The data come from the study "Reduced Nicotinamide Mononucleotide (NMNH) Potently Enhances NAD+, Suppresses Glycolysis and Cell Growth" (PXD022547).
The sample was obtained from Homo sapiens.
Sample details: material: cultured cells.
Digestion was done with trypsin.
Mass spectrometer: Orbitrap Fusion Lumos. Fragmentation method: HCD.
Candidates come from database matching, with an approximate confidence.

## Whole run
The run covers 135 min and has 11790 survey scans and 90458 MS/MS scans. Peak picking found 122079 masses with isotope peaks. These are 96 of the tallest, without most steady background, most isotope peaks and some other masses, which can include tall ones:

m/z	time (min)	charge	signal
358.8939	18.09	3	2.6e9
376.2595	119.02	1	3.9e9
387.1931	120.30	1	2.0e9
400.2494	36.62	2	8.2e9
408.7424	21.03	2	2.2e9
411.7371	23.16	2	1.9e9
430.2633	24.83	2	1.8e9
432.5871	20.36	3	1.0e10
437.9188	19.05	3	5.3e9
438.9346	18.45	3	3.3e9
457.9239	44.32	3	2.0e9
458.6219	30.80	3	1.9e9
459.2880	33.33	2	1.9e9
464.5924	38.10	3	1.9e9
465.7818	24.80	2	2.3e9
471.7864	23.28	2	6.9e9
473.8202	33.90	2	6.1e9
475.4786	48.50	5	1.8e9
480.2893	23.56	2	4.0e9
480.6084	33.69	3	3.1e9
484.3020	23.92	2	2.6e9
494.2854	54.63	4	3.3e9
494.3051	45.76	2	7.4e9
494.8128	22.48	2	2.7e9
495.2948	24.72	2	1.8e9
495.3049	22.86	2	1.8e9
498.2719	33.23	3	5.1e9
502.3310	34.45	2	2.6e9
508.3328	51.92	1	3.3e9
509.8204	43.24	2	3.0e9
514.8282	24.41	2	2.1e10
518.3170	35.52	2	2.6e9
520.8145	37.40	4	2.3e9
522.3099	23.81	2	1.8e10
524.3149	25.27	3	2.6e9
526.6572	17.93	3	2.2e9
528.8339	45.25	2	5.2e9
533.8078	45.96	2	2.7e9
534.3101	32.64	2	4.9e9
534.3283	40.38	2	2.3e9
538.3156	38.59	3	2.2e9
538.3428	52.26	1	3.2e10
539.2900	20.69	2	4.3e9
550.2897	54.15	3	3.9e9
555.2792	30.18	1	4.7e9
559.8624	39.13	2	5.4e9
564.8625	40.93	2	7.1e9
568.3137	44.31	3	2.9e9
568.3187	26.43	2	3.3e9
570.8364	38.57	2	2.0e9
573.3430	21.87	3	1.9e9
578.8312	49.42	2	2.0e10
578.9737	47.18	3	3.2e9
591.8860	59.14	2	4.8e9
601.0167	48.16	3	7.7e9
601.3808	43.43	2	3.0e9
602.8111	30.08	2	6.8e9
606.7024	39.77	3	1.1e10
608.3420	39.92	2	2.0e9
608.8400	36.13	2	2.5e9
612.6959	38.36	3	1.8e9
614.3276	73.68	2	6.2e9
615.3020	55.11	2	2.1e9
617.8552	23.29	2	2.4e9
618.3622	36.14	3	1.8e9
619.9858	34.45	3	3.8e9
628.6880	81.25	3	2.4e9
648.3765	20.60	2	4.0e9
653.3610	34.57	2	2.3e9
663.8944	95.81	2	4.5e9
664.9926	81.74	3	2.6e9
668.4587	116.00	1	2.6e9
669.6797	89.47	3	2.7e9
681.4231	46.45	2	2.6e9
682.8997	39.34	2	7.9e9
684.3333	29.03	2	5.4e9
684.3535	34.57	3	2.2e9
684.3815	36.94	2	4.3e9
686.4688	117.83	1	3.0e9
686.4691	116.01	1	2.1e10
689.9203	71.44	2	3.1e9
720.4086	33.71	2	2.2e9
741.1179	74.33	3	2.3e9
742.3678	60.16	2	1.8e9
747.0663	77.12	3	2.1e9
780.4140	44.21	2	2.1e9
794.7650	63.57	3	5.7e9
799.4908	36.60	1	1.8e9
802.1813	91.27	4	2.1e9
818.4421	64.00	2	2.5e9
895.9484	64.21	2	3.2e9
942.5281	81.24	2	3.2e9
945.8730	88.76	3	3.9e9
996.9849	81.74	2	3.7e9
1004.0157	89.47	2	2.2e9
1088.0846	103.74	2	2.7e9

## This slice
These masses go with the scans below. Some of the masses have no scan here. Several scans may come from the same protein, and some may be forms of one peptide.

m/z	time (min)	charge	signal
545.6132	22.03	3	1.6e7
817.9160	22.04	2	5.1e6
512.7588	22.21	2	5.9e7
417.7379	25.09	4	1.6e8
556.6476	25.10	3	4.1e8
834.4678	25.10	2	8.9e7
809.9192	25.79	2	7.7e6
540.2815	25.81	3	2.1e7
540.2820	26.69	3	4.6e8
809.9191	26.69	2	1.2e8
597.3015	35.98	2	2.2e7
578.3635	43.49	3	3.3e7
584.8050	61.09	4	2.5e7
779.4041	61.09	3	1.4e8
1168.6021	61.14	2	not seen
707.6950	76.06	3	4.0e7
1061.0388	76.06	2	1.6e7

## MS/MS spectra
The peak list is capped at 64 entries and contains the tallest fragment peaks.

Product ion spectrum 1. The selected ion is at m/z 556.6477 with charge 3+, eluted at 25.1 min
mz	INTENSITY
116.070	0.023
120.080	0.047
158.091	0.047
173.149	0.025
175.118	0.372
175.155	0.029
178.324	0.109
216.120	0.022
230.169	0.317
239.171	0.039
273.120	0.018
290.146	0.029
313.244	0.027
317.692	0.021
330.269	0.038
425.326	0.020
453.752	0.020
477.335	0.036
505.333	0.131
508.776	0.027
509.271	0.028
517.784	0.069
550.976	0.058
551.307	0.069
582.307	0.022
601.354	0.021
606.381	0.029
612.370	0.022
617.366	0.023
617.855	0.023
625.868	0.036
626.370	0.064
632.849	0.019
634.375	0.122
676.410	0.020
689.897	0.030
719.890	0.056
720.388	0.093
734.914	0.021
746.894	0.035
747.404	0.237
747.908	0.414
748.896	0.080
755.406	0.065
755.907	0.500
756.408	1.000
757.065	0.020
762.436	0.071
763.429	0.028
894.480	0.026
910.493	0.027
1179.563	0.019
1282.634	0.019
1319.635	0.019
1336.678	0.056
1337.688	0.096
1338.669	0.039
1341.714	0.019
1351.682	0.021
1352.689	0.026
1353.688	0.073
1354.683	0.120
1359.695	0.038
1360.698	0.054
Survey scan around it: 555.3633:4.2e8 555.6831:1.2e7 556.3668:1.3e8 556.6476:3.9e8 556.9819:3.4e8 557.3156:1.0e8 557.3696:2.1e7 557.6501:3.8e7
Candidate sequences: {"K(+229.16)FEQMK(+229.16)QDR": "leaning", "(+229.16)-KFEQMK(+229.16)QDR": "doubtful"}
Too few site-determining ions to place the modification firmly.
Interpreted peaks for the leading candidate: 120.080 F immonium, 158.091 y(1)-NH3, 175.118 y(1), 230.169 tag ion, 273.120 y(2)-NH3, 290.146 y(2), 317.692 b(3)²⁺, 330.269 a(1), 453.752 y(5)²⁺, 477.335 a(2), 505.333 b(2), 508.776 y(6)-H2O²⁺, 509.271 y(6)-NH3²⁺, 517.784 y(6)²⁺, 550.976 prec-NH3³⁺, 551.307 prec-NH3³⁺ M+1, 582.307 y(7)²⁺, 601.354 internal-K(+229.16)QD, 606.381 a(3), 617.366 b(6)-NH3²⁺, 625.868 b(6)²⁺, 634.375 b(3), 689.897 b(7)²⁺, 747.404 b(8)²⁺, 747.908 b(8)²⁺ M+1, 762.436 b(4)

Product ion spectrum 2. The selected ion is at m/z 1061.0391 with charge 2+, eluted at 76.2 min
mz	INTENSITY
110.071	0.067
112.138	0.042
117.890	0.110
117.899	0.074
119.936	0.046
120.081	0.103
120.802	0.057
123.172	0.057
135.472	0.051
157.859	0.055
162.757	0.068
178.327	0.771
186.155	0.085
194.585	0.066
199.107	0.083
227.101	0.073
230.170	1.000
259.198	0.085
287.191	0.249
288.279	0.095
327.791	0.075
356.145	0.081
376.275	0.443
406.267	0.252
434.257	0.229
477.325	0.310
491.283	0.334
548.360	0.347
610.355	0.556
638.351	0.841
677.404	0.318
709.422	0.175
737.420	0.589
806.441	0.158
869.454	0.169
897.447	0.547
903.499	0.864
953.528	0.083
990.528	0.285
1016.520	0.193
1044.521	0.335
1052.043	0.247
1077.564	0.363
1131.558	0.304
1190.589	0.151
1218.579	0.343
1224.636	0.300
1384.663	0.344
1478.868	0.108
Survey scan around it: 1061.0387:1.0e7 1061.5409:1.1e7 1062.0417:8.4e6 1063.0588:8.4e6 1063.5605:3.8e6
Candidate sequences: {"(+229.16)-GFGFVC(+57.02)FSSPEEATK(+229.16)": "confident"}
Interpreted peaks: 120.081 F immonium, 199.107 internal-PE-CO, 227.101 internal-PE, 230.170 tag ion, 259.198 a(1), 287.191 b(1), 356.145 internal-PEE, 376.275 y(1), 406.267 a(2), 434.257 b(2), 477.325 y(2), 491.283 b(3), 548.360 y(3), 610.355 a(4), 638.351 b(4), 677.404 y(4), 709.422 a(5), 737.420 b(5), 806.441 y(5), 869.454 a(6), 897.447 b(6), 903.499 y(6), 990.528 y(7), 1016.520 a(7), 1044.521 b(7), 1052.043 prec-H2O²⁺, 1077.564 y(8), 1131.558 b(8), 1190.589 a(9), 1218.579 b(9), 1224.636 y(9), 1384.663 y(10)

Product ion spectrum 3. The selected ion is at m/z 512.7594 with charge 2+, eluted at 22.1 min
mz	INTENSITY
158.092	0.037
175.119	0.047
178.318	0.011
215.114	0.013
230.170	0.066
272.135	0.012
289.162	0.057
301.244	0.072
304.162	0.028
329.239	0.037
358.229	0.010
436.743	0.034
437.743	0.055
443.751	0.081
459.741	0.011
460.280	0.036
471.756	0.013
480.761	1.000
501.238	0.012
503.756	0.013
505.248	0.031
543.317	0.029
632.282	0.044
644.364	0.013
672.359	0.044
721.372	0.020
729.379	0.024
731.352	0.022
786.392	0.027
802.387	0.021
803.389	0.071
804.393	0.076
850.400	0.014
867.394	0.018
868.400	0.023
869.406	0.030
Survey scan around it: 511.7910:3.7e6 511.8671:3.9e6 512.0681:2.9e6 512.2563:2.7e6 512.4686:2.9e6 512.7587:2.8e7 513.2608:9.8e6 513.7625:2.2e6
Candidate sequences: {"(+229.16)-VMM(+15.99)EGGR": "fairly confident"}
Interpreted peaks: 158.092 y(1)-NH3, 175.119 y(1), 215.114 y(2)-NH3, 230.170 tag ion, 272.135 y(3)-NH3, 289.162 y(3), 301.244 a(1), 329.239 b(1), 460.280 b(2), 480.761 prec-CH4SO²⁺, 501.238 y(5)-CH4SO, 503.756 prec-H2O²⁺, 543.317 b(3)-CH4SO, 632.282 y(6)-CH4SO, 672.359 b(4)-CH4SO, 729.379 b(5)-CH4SO, 850.400 b(6)

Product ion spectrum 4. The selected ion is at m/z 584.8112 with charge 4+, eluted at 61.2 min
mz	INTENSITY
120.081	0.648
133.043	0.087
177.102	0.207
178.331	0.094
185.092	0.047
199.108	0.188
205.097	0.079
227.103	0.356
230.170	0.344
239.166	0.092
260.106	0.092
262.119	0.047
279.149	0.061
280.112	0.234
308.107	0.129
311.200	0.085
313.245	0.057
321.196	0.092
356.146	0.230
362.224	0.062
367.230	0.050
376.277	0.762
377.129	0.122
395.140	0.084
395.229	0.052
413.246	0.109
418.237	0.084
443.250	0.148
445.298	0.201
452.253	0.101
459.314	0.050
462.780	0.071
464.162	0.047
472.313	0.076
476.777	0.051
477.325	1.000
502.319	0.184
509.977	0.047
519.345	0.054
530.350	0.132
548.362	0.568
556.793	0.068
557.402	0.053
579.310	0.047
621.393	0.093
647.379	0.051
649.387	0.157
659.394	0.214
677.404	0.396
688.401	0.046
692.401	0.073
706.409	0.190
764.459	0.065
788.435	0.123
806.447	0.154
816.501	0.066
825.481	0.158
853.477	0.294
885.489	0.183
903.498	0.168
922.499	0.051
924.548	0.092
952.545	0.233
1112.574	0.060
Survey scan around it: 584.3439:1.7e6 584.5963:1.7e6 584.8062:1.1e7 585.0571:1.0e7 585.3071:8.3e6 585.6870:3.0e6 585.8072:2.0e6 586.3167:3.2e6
Compared with scan 2, the neutral mass is about 215.15 Da heavier. Shared peaks include that scan's y(1), y(2), y(3), y(4), y(5) and y(6). Moved by the same mass: that scan's b(6) to 1112.574 (b(8) here).
Candidate sequences: {"SK(+229.16)GFGFVC(+57.02)FSSPEEATK(+229.16)": "fairly confident"}
Interpreted peaks: 120.081 F immonium, 133.043 C(cam) immonium, 177.102 internal-GF-CO, 185.092 internal-SP, 199.108 internal-PE-CO, 205.097 internal-GF, 227.103 internal-PE, 230.170 tag ion, 239.166 y(2)²⁺, 260.106 internal-VC(+57.02), 262.119 internal-GFG, 280.112 internal-C(+57.02)F-CO, 308.107 internal-C(+57.02)F, 356.146 internal-PEE, 376.277 y(1), 377.129 internal-C(+57.02)FS-H2O, 395.140 internal-C(+57.02)FS, 418.237 b(6)-H2O²⁺, 443.250 y(6)-H2O²⁺, 445.298 b(2), 452.253 y(6)²⁺, 459.314 y(2)-H2O, 476.777 b(7)²⁺, 477.325 y(2), 502.319 b(3), 530.350 y(3)-H2O, 548.362 y(3), 556.793 b(8)²⁺, 621.393 a(4), 649.387 b(4), 659.394 y(4)-H2O, 677.404 y(4), 688.401 b(5)-H2O, 706.409 b(5), 788.435 y(5)-H2O, 806.447 y(5), 825.481 a(6), 853.477 b(6), 885.489 y(6)-H2O, 903.498 y(6), 924.548 a(7), 952.545 b(7), 1112.574 b(8)

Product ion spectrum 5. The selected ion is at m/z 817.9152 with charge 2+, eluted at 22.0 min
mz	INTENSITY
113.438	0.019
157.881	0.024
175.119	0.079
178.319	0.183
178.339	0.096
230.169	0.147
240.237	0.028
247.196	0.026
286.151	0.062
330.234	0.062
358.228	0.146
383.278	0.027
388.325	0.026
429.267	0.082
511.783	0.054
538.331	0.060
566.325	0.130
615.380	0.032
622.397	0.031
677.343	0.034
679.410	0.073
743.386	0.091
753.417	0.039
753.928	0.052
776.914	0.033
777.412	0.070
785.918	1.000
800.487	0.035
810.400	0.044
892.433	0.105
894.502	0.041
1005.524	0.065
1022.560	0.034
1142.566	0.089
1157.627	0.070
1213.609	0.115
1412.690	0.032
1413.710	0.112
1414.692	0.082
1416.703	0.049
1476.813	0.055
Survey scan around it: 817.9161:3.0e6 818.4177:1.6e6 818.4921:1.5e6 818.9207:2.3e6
Candidate sequences: {"(+229.16)-QAHLTNQYM(+15.99)QR": "confident"}
Interpreted peaks: 175.119 y(1), 230.169 tag ion, 286.151 y(2)-NH3, 330.234 a(1), 358.228 b(1), 429.267 b(2), 511.783 b(7)²⁺, 538.331 a(3), 566.325 b(3), 679.410 b(4), 785.918 prec-CH4SO²⁺, 892.433 y(7)-CH4SO, 894.502 b(6), 1005.524 b(7)-NH3, 1022.560 b(7), 1142.566 y(9)-CH4SO, 1213.609 y(10)-CH4SO

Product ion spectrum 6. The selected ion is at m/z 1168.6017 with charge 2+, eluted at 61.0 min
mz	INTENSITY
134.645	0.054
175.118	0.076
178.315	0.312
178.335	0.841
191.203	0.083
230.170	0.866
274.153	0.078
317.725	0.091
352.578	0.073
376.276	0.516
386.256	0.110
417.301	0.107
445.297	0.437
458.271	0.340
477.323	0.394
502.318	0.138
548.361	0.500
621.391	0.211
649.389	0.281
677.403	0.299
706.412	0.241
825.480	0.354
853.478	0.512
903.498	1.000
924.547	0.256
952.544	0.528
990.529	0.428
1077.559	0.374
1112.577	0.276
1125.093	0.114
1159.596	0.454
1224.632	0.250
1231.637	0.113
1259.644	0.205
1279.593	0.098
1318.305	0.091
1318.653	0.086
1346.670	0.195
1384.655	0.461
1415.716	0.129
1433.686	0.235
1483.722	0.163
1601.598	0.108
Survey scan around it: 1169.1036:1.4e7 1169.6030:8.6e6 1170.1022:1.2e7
The same neutral mass as scan 4, in a different charge state and at about the same time. The peaks in common include that scan's b(6), b(7), b(8), y(1), y(2), y(3), y(4) and y(6).
Candidate sequences: {"SK(+229.16)GFGFVC(+57.02)FSSPEEATK(+229.16)": "confident"}
Interpreted peaks: 230.170 tag ion, 376.276 y(1), 417.301 a(2), 445.297 b(2), 477.323 y(2), 502.318 b(3), 548.361 y(3), 621.391 a(4), 649.389 b(4), 677.403 y(4), 706.412 b(5), 825.480 a(6), 853.478 b(6), 903.498 y(6), 924.547 a(7), 952.544 b(7), 990.529 y(7), 1077.559 y(8), 1112.577 b(8), 1125.093 y(16)²⁺, 1159.596 prec-H2O²⁺, 1224.632 y(9), 1259.644 b(9), 1346.670 b(10), 1384.655 y(10), 1483.722 y(11)

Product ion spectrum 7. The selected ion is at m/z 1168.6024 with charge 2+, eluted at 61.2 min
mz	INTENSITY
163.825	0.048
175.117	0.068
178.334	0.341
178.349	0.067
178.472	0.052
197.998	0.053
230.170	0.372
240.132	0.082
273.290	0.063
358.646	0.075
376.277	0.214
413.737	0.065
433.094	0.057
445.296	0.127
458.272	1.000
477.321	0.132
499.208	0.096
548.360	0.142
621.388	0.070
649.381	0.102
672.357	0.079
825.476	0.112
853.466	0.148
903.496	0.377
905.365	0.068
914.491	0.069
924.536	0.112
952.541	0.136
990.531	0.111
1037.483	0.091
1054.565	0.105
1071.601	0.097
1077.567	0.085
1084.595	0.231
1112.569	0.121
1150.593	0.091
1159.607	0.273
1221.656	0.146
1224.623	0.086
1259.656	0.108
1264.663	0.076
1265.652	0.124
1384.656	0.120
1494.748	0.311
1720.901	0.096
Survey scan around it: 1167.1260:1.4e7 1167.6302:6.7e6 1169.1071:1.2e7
Same precursor as scan 6 and at about the same time. The peaks in common include that scan's y(1), y(2), y(3), y(6), y(7), y(8), y(9) and y(10).
Candidate sequences: {"SK(+229.16)GFGFVC(+57.02)FSSPEEATK(+229.16)": "confident"}
Interpreted peaks: 230.170 tag ion, 376.277 y(1), 445.296 b(2), 477.321 y(2), 548.360 y(3), 621.388 a(4), 649.381 b(4), 825.476 a(6), 853.466 b(6), 903.496 y(6), 952.541 b(7), 990.531 y(7), 1077.567 y(8), 1112.569 b(8), 1159.607 prec-H2O²⁺, 1224.623 y(9), 1259.656 b(9), 1384.656 y(10)

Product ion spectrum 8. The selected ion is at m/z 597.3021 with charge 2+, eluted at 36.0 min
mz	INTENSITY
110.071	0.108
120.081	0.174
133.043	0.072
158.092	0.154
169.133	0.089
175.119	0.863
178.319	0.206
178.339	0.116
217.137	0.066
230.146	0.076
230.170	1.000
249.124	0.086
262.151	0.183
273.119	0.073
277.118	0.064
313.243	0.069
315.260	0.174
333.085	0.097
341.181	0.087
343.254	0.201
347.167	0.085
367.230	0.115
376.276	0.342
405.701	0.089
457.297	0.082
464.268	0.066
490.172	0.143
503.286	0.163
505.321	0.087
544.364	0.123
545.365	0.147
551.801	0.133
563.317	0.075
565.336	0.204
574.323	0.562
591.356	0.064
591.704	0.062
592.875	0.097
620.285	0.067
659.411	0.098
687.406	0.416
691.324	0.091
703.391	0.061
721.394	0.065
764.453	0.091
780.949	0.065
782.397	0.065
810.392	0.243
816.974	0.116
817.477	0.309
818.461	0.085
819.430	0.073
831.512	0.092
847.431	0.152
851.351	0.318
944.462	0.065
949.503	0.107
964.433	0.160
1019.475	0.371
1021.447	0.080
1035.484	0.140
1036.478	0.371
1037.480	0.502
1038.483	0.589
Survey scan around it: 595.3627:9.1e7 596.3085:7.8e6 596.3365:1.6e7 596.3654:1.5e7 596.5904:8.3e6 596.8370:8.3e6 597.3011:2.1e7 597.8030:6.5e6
Candidate sequences: {"(+229.16)-LC(+57.02)AIC(+57.02)GDR": "tentative", "(+229.16)-IC(+57.02)AIC(+57.02)GDR": "tentative"}
Leucine and isoleucine cannot be told apart here.
Interpreted peaks for the leading candidate: 133.043 C(cam) immonium, 158.092 y(1)-NH3, 175.119 y(1), 230.170 tag ion, 273.119 y(2)-NH3, 315.260 a(1), 333.085 internal-C(+57.02)GD, 343.254 b(1), 347.167 y(3), 490.172 y(4)-NH3, 503.286 b(2), 574.323 b(3), 620.285 y(5), 659.411 a(4), 687.406 b(4), 691.324 y(6), 847.431 b(5), 851.351 y(7), 1019.475 b(7)

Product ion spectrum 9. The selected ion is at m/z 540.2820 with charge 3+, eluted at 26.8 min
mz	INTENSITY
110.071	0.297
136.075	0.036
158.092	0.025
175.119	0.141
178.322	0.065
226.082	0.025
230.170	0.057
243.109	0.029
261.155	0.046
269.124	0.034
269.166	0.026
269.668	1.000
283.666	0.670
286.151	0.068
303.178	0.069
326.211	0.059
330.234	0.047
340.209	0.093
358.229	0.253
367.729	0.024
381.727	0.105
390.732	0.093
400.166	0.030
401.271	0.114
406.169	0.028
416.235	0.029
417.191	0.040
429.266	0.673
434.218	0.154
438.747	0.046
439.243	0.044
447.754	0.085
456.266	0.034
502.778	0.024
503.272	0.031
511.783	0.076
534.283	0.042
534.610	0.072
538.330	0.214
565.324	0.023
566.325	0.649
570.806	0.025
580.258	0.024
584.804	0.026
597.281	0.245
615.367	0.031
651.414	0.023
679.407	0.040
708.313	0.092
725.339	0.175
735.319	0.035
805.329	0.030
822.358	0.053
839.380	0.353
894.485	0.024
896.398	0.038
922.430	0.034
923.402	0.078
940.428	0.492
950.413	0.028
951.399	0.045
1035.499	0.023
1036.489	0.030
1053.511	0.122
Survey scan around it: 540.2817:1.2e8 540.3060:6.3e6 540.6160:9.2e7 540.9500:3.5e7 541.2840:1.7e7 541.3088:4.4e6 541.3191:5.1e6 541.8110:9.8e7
Relative to scan 5, the neutral mass is about 15.99 Da lighter. Recurring here: that scan's b(1), b(2), b(3), b(4), b(7)²⁺ and y(1).
Candidate sequences: {"(+229.16)-QAHLTNQYMQR": "confident"}
Interpreted peaks: 110.071 H immonium, 136.075 Y immonium, 158.092 y(1)-NH3, 175.119 y(1), 230.170 tag ion, 243.109 internal-NQ, 283.666 b(3)²⁺, 286.151 y(2)-NH3, 303.178 y(2), 330.234 a(1), 340.209 b(4)²⁺, 358.229 b(1), 381.727 b(5)-H2O²⁺, 390.732 b(5)²⁺, 401.271 a(2), 406.169 internal-NQY, 417.191 y(3)-NH3, 429.266 b(2), 434.218 y(3), 438.747 b(6)-H2O²⁺, 439.243 b(6)-NH3²⁺, 447.754 b(6)²⁺, 502.778 b(7)-H2O²⁺, 503.272 b(7)-NH3²⁺, 511.783 b(7)²⁺, 534.283 prec-H2O³⁺, 534.610 prec-NH3³⁺, 538.330 a(3), 566.325 b(3), 580.258 y(4)-NH3, 584.804 b(8)-NH3²⁺, 597.281 y(4), 651.414 a(4), 679.407 b(4), 708.313 y(5)-NH3, 725.339 y(5), 822.358 y(6)-NH3, 839.380 y(6), 923.402 y(7)-NH3, 940.428 y(7), 1035.499 y(8)-H2O, 1036.489 y(8)-NH3, 1053.511 y(8)

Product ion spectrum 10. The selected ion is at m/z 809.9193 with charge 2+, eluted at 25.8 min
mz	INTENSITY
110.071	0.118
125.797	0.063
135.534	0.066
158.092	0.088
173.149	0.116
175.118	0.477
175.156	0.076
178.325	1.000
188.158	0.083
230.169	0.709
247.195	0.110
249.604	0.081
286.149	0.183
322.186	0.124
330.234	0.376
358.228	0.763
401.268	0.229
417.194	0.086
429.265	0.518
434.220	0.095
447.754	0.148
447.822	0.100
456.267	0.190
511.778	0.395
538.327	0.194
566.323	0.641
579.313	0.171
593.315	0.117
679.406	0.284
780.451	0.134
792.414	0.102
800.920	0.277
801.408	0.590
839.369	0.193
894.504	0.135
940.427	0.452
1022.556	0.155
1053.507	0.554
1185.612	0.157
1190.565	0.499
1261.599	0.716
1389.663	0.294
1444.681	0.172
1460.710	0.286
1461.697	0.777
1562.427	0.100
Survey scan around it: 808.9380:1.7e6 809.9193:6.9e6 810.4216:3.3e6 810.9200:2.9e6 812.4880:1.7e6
Same neutral mass as scan 9, at another charge. Shared peaks include that scan's b(4), b(6)²⁺, b(7)²⁺, y(1), y(3), y(6), y(7) and y(8).
Candidate sequences: {"(+229.16)-QAHLTNQYMQR": "confident"}
Interpreted peaks: 110.071 H immonium, 158.092 y(1)-NH3, 175.118 y(1), 230.169 tag ion, 286.149 y(2)-NH3, 322.186 internal-AHL, 330.234 a(1), 358.228 b(1), 401.268 a(2), 417.194 y(3)-NH3, 429.265 b(2), 434.220 y(3), 447.754 b(6)²⁺, 511.778 b(7)²⁺, 538.327 a(3), 566.323 b(3), 593.315 b(8)²⁺, 679.406 b(4), 780.451 b(5), 800.920 prec-H2O²⁺, 801.408 prec-NH3²⁺, 839.369 y(6), 894.504 b(6), 940.427 y(7), 1022.556 b(7), 1053.507 y(8), 1185.612 b(8), 1190.565 y(9), 1261.599 y(10)

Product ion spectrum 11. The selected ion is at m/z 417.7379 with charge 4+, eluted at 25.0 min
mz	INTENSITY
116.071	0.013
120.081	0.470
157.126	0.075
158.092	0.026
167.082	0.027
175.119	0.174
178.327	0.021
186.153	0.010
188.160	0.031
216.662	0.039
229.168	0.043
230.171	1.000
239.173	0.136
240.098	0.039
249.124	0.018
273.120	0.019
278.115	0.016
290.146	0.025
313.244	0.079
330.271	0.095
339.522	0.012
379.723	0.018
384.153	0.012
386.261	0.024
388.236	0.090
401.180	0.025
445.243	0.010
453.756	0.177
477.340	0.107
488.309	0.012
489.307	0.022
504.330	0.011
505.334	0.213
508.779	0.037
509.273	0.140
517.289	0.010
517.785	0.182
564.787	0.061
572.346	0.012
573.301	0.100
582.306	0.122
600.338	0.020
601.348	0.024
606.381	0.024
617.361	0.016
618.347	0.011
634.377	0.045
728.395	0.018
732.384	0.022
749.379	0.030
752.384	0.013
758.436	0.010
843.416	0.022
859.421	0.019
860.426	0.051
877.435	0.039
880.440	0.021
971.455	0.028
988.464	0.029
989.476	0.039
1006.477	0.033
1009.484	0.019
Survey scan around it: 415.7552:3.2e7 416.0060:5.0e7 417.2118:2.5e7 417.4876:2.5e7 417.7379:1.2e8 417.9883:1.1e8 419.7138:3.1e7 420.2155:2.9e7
Candidate sequences: {"K(+229.16)FEQMK(+229.16)QDR": "fairly confident"}
Interpreted peaks: 120.081 F immonium, 158.092 y(1)-NH3, 175.119 y(1), 230.171 tag ion, 273.120 y(2)-NH3, 290.146 y(2), 330.271 a(1), 379.723 y(4)-NH3²⁺, 388.236 y(4)²⁺, 401.180 y(3)-NH3, 445.243 y(5)-NH3²⁺, 453.756 y(5)²⁺, 477.340 a(2), 488.309 b(2)-NH3, 489.307 internal-MK(+229.16), 505.334 b(2), 508.779 y(6)-H2O²⁺, 509.273 y(6)-NH3²⁺, 517.785 y(6)²⁺, 573.301 y(7)-H2O²⁺, 582.306 y(7)²⁺, 601.348 internal-K(+229.16)QD, 606.381 a(3), 617.361 internal-QMK(+229.16), 634.377 b(3), 758.436 y(4)-NH3

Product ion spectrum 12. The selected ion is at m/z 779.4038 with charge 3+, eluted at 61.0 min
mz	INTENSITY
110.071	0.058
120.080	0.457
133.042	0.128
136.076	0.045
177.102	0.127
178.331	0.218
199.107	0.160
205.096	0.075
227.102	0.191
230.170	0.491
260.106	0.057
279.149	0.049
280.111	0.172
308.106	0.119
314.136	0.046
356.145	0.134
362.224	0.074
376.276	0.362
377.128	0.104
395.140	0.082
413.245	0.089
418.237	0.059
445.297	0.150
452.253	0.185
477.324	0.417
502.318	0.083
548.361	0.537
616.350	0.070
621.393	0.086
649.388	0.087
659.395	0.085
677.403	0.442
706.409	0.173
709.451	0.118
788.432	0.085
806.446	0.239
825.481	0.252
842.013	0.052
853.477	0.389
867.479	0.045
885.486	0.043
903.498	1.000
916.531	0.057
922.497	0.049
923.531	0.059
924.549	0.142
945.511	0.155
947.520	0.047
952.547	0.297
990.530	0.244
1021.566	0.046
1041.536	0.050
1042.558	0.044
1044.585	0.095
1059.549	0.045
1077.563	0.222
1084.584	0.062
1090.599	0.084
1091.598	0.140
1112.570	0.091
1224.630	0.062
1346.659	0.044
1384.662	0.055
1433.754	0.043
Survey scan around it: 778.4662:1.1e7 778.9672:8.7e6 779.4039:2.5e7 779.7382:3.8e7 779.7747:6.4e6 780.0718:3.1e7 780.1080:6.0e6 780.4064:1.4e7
The same neutral mass as scan 7, in a different charge state and at about the same time. Recurring here: that scan's y(1), y(2), y(3), y(6), y(7), y(8), y(9) and y(10).
Candidate sequences: {"SK(+229.16)GFGFVC(+57.02)FSSPEEATK(+229.16)": "confident"}
Interpreted peaks: 120.080 F immonium, 133.042 C(cam) immonium, 177.102 internal-GF-CO, 199.107 internal-PE-CO, 205.096 internal-GF, 227.102 internal-PE, 230.170 tag ion, 260.106 internal-VC(+57.02), 280.111 internal-C(+57.02)F-CO, 308.106 internal-C(+57.02)F, 314.136 internal-SPE, 356.145 internal-PEE, 376.276 y(1), 377.128 internal-C(+57.02)FS-H2O, 395.140 internal-C(+57.02)FS, 418.237 b(6)-H2O²⁺, 445.297 b(2), 452.253 y(6)²⁺, 477.324 y(2), 502.318 b(3), 548.361 y(3), 621.393 a(4), 649.388 b(4), 659.395 y(4)-H2O, 677.403 y(4), 706.409 b(5), 788.432 y(5)-H2O, 806.446 y(5), 825.481 a(6), 853.477 b(6), 885.486 y(6)-H2O, 903.498 y(6), 924.549 a(7), 952.547 b(7), 990.530 y(7), 1059.549 y(8)-H2O, 1077.563 y(8), 1084.584 a(8), 1112.570 b(8), 1224.630 y(9), 1384.662 y(10)

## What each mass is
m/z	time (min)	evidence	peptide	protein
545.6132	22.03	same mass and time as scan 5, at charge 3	(+229.16)-QAHLTNQYM(+15.99)QR	PABPC1
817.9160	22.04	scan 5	(+229.16)-QAHLTNQYM(+15.99)QR	PABPC1
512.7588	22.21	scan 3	(+229.16)-VMM(+15.99)EGGR	PABPC1 (or a close relative)
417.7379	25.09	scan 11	K(+229.16)FEQMK(+229.16)QDR	PABPC1
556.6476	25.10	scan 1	K(+229.16)FEQMK(+229.16)QDR (uncertain)	PABPC1, if the peptide is right
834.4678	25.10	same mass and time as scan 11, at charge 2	K(+229.16)FEQMK(+229.16)QDR	PABPC1
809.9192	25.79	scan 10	(+229.16)-QAHLTNQYMQR	PABPC1
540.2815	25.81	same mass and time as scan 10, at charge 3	(+229.16)-QAHLTNQYMQR	PABPC1
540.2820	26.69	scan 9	(+229.16)-QAHLTNQYMQR	PABPC1
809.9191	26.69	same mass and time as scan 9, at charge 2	(+229.16)-QAHLTNQYMQR	PABPC1
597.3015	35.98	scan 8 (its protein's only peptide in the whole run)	(+229.16)-LC(+57.02)AIC(+57.02)GDR (I or L uncertain)	RXRB (or a close relative) (rests on one peptide)
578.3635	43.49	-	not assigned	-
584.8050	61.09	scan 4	SK(+229.16)GFGFVC(+57.02)FSSPEEATK(+229.16)	PABPC1 (or a close relative)
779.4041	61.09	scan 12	SK(+229.16)GFGFVC(+57.02)FSSPEEATK(+229.16)	PABPC1 (or a close relative)
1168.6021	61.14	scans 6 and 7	SK(+229.16)GFGFVC(+57.02)FSSPEEATK(+229.16)	PABPC1 (or a close relative)
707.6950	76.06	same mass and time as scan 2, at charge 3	(+229.16)-GFGFVC(+57.02)FSSPEEATK(+229.16)	PABPC1 (or a close relative)
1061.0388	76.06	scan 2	(+229.16)-GFGFVC(+57.02)FSSPEEATK(+229.16)	PABPC1 (or a close relative)

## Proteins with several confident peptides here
- Scans 2, 3, 4, 5, 6, 7, 9, 10, 11 and 12: 5 peptides of Polyadenylate-binding protein 1 (PABPC1, P11940). These scans cover residues 279-287, 325-348 and 375-385 of its 636 residues. 3 of the peptides could also come from a close relative. Scan 1 may belong here too.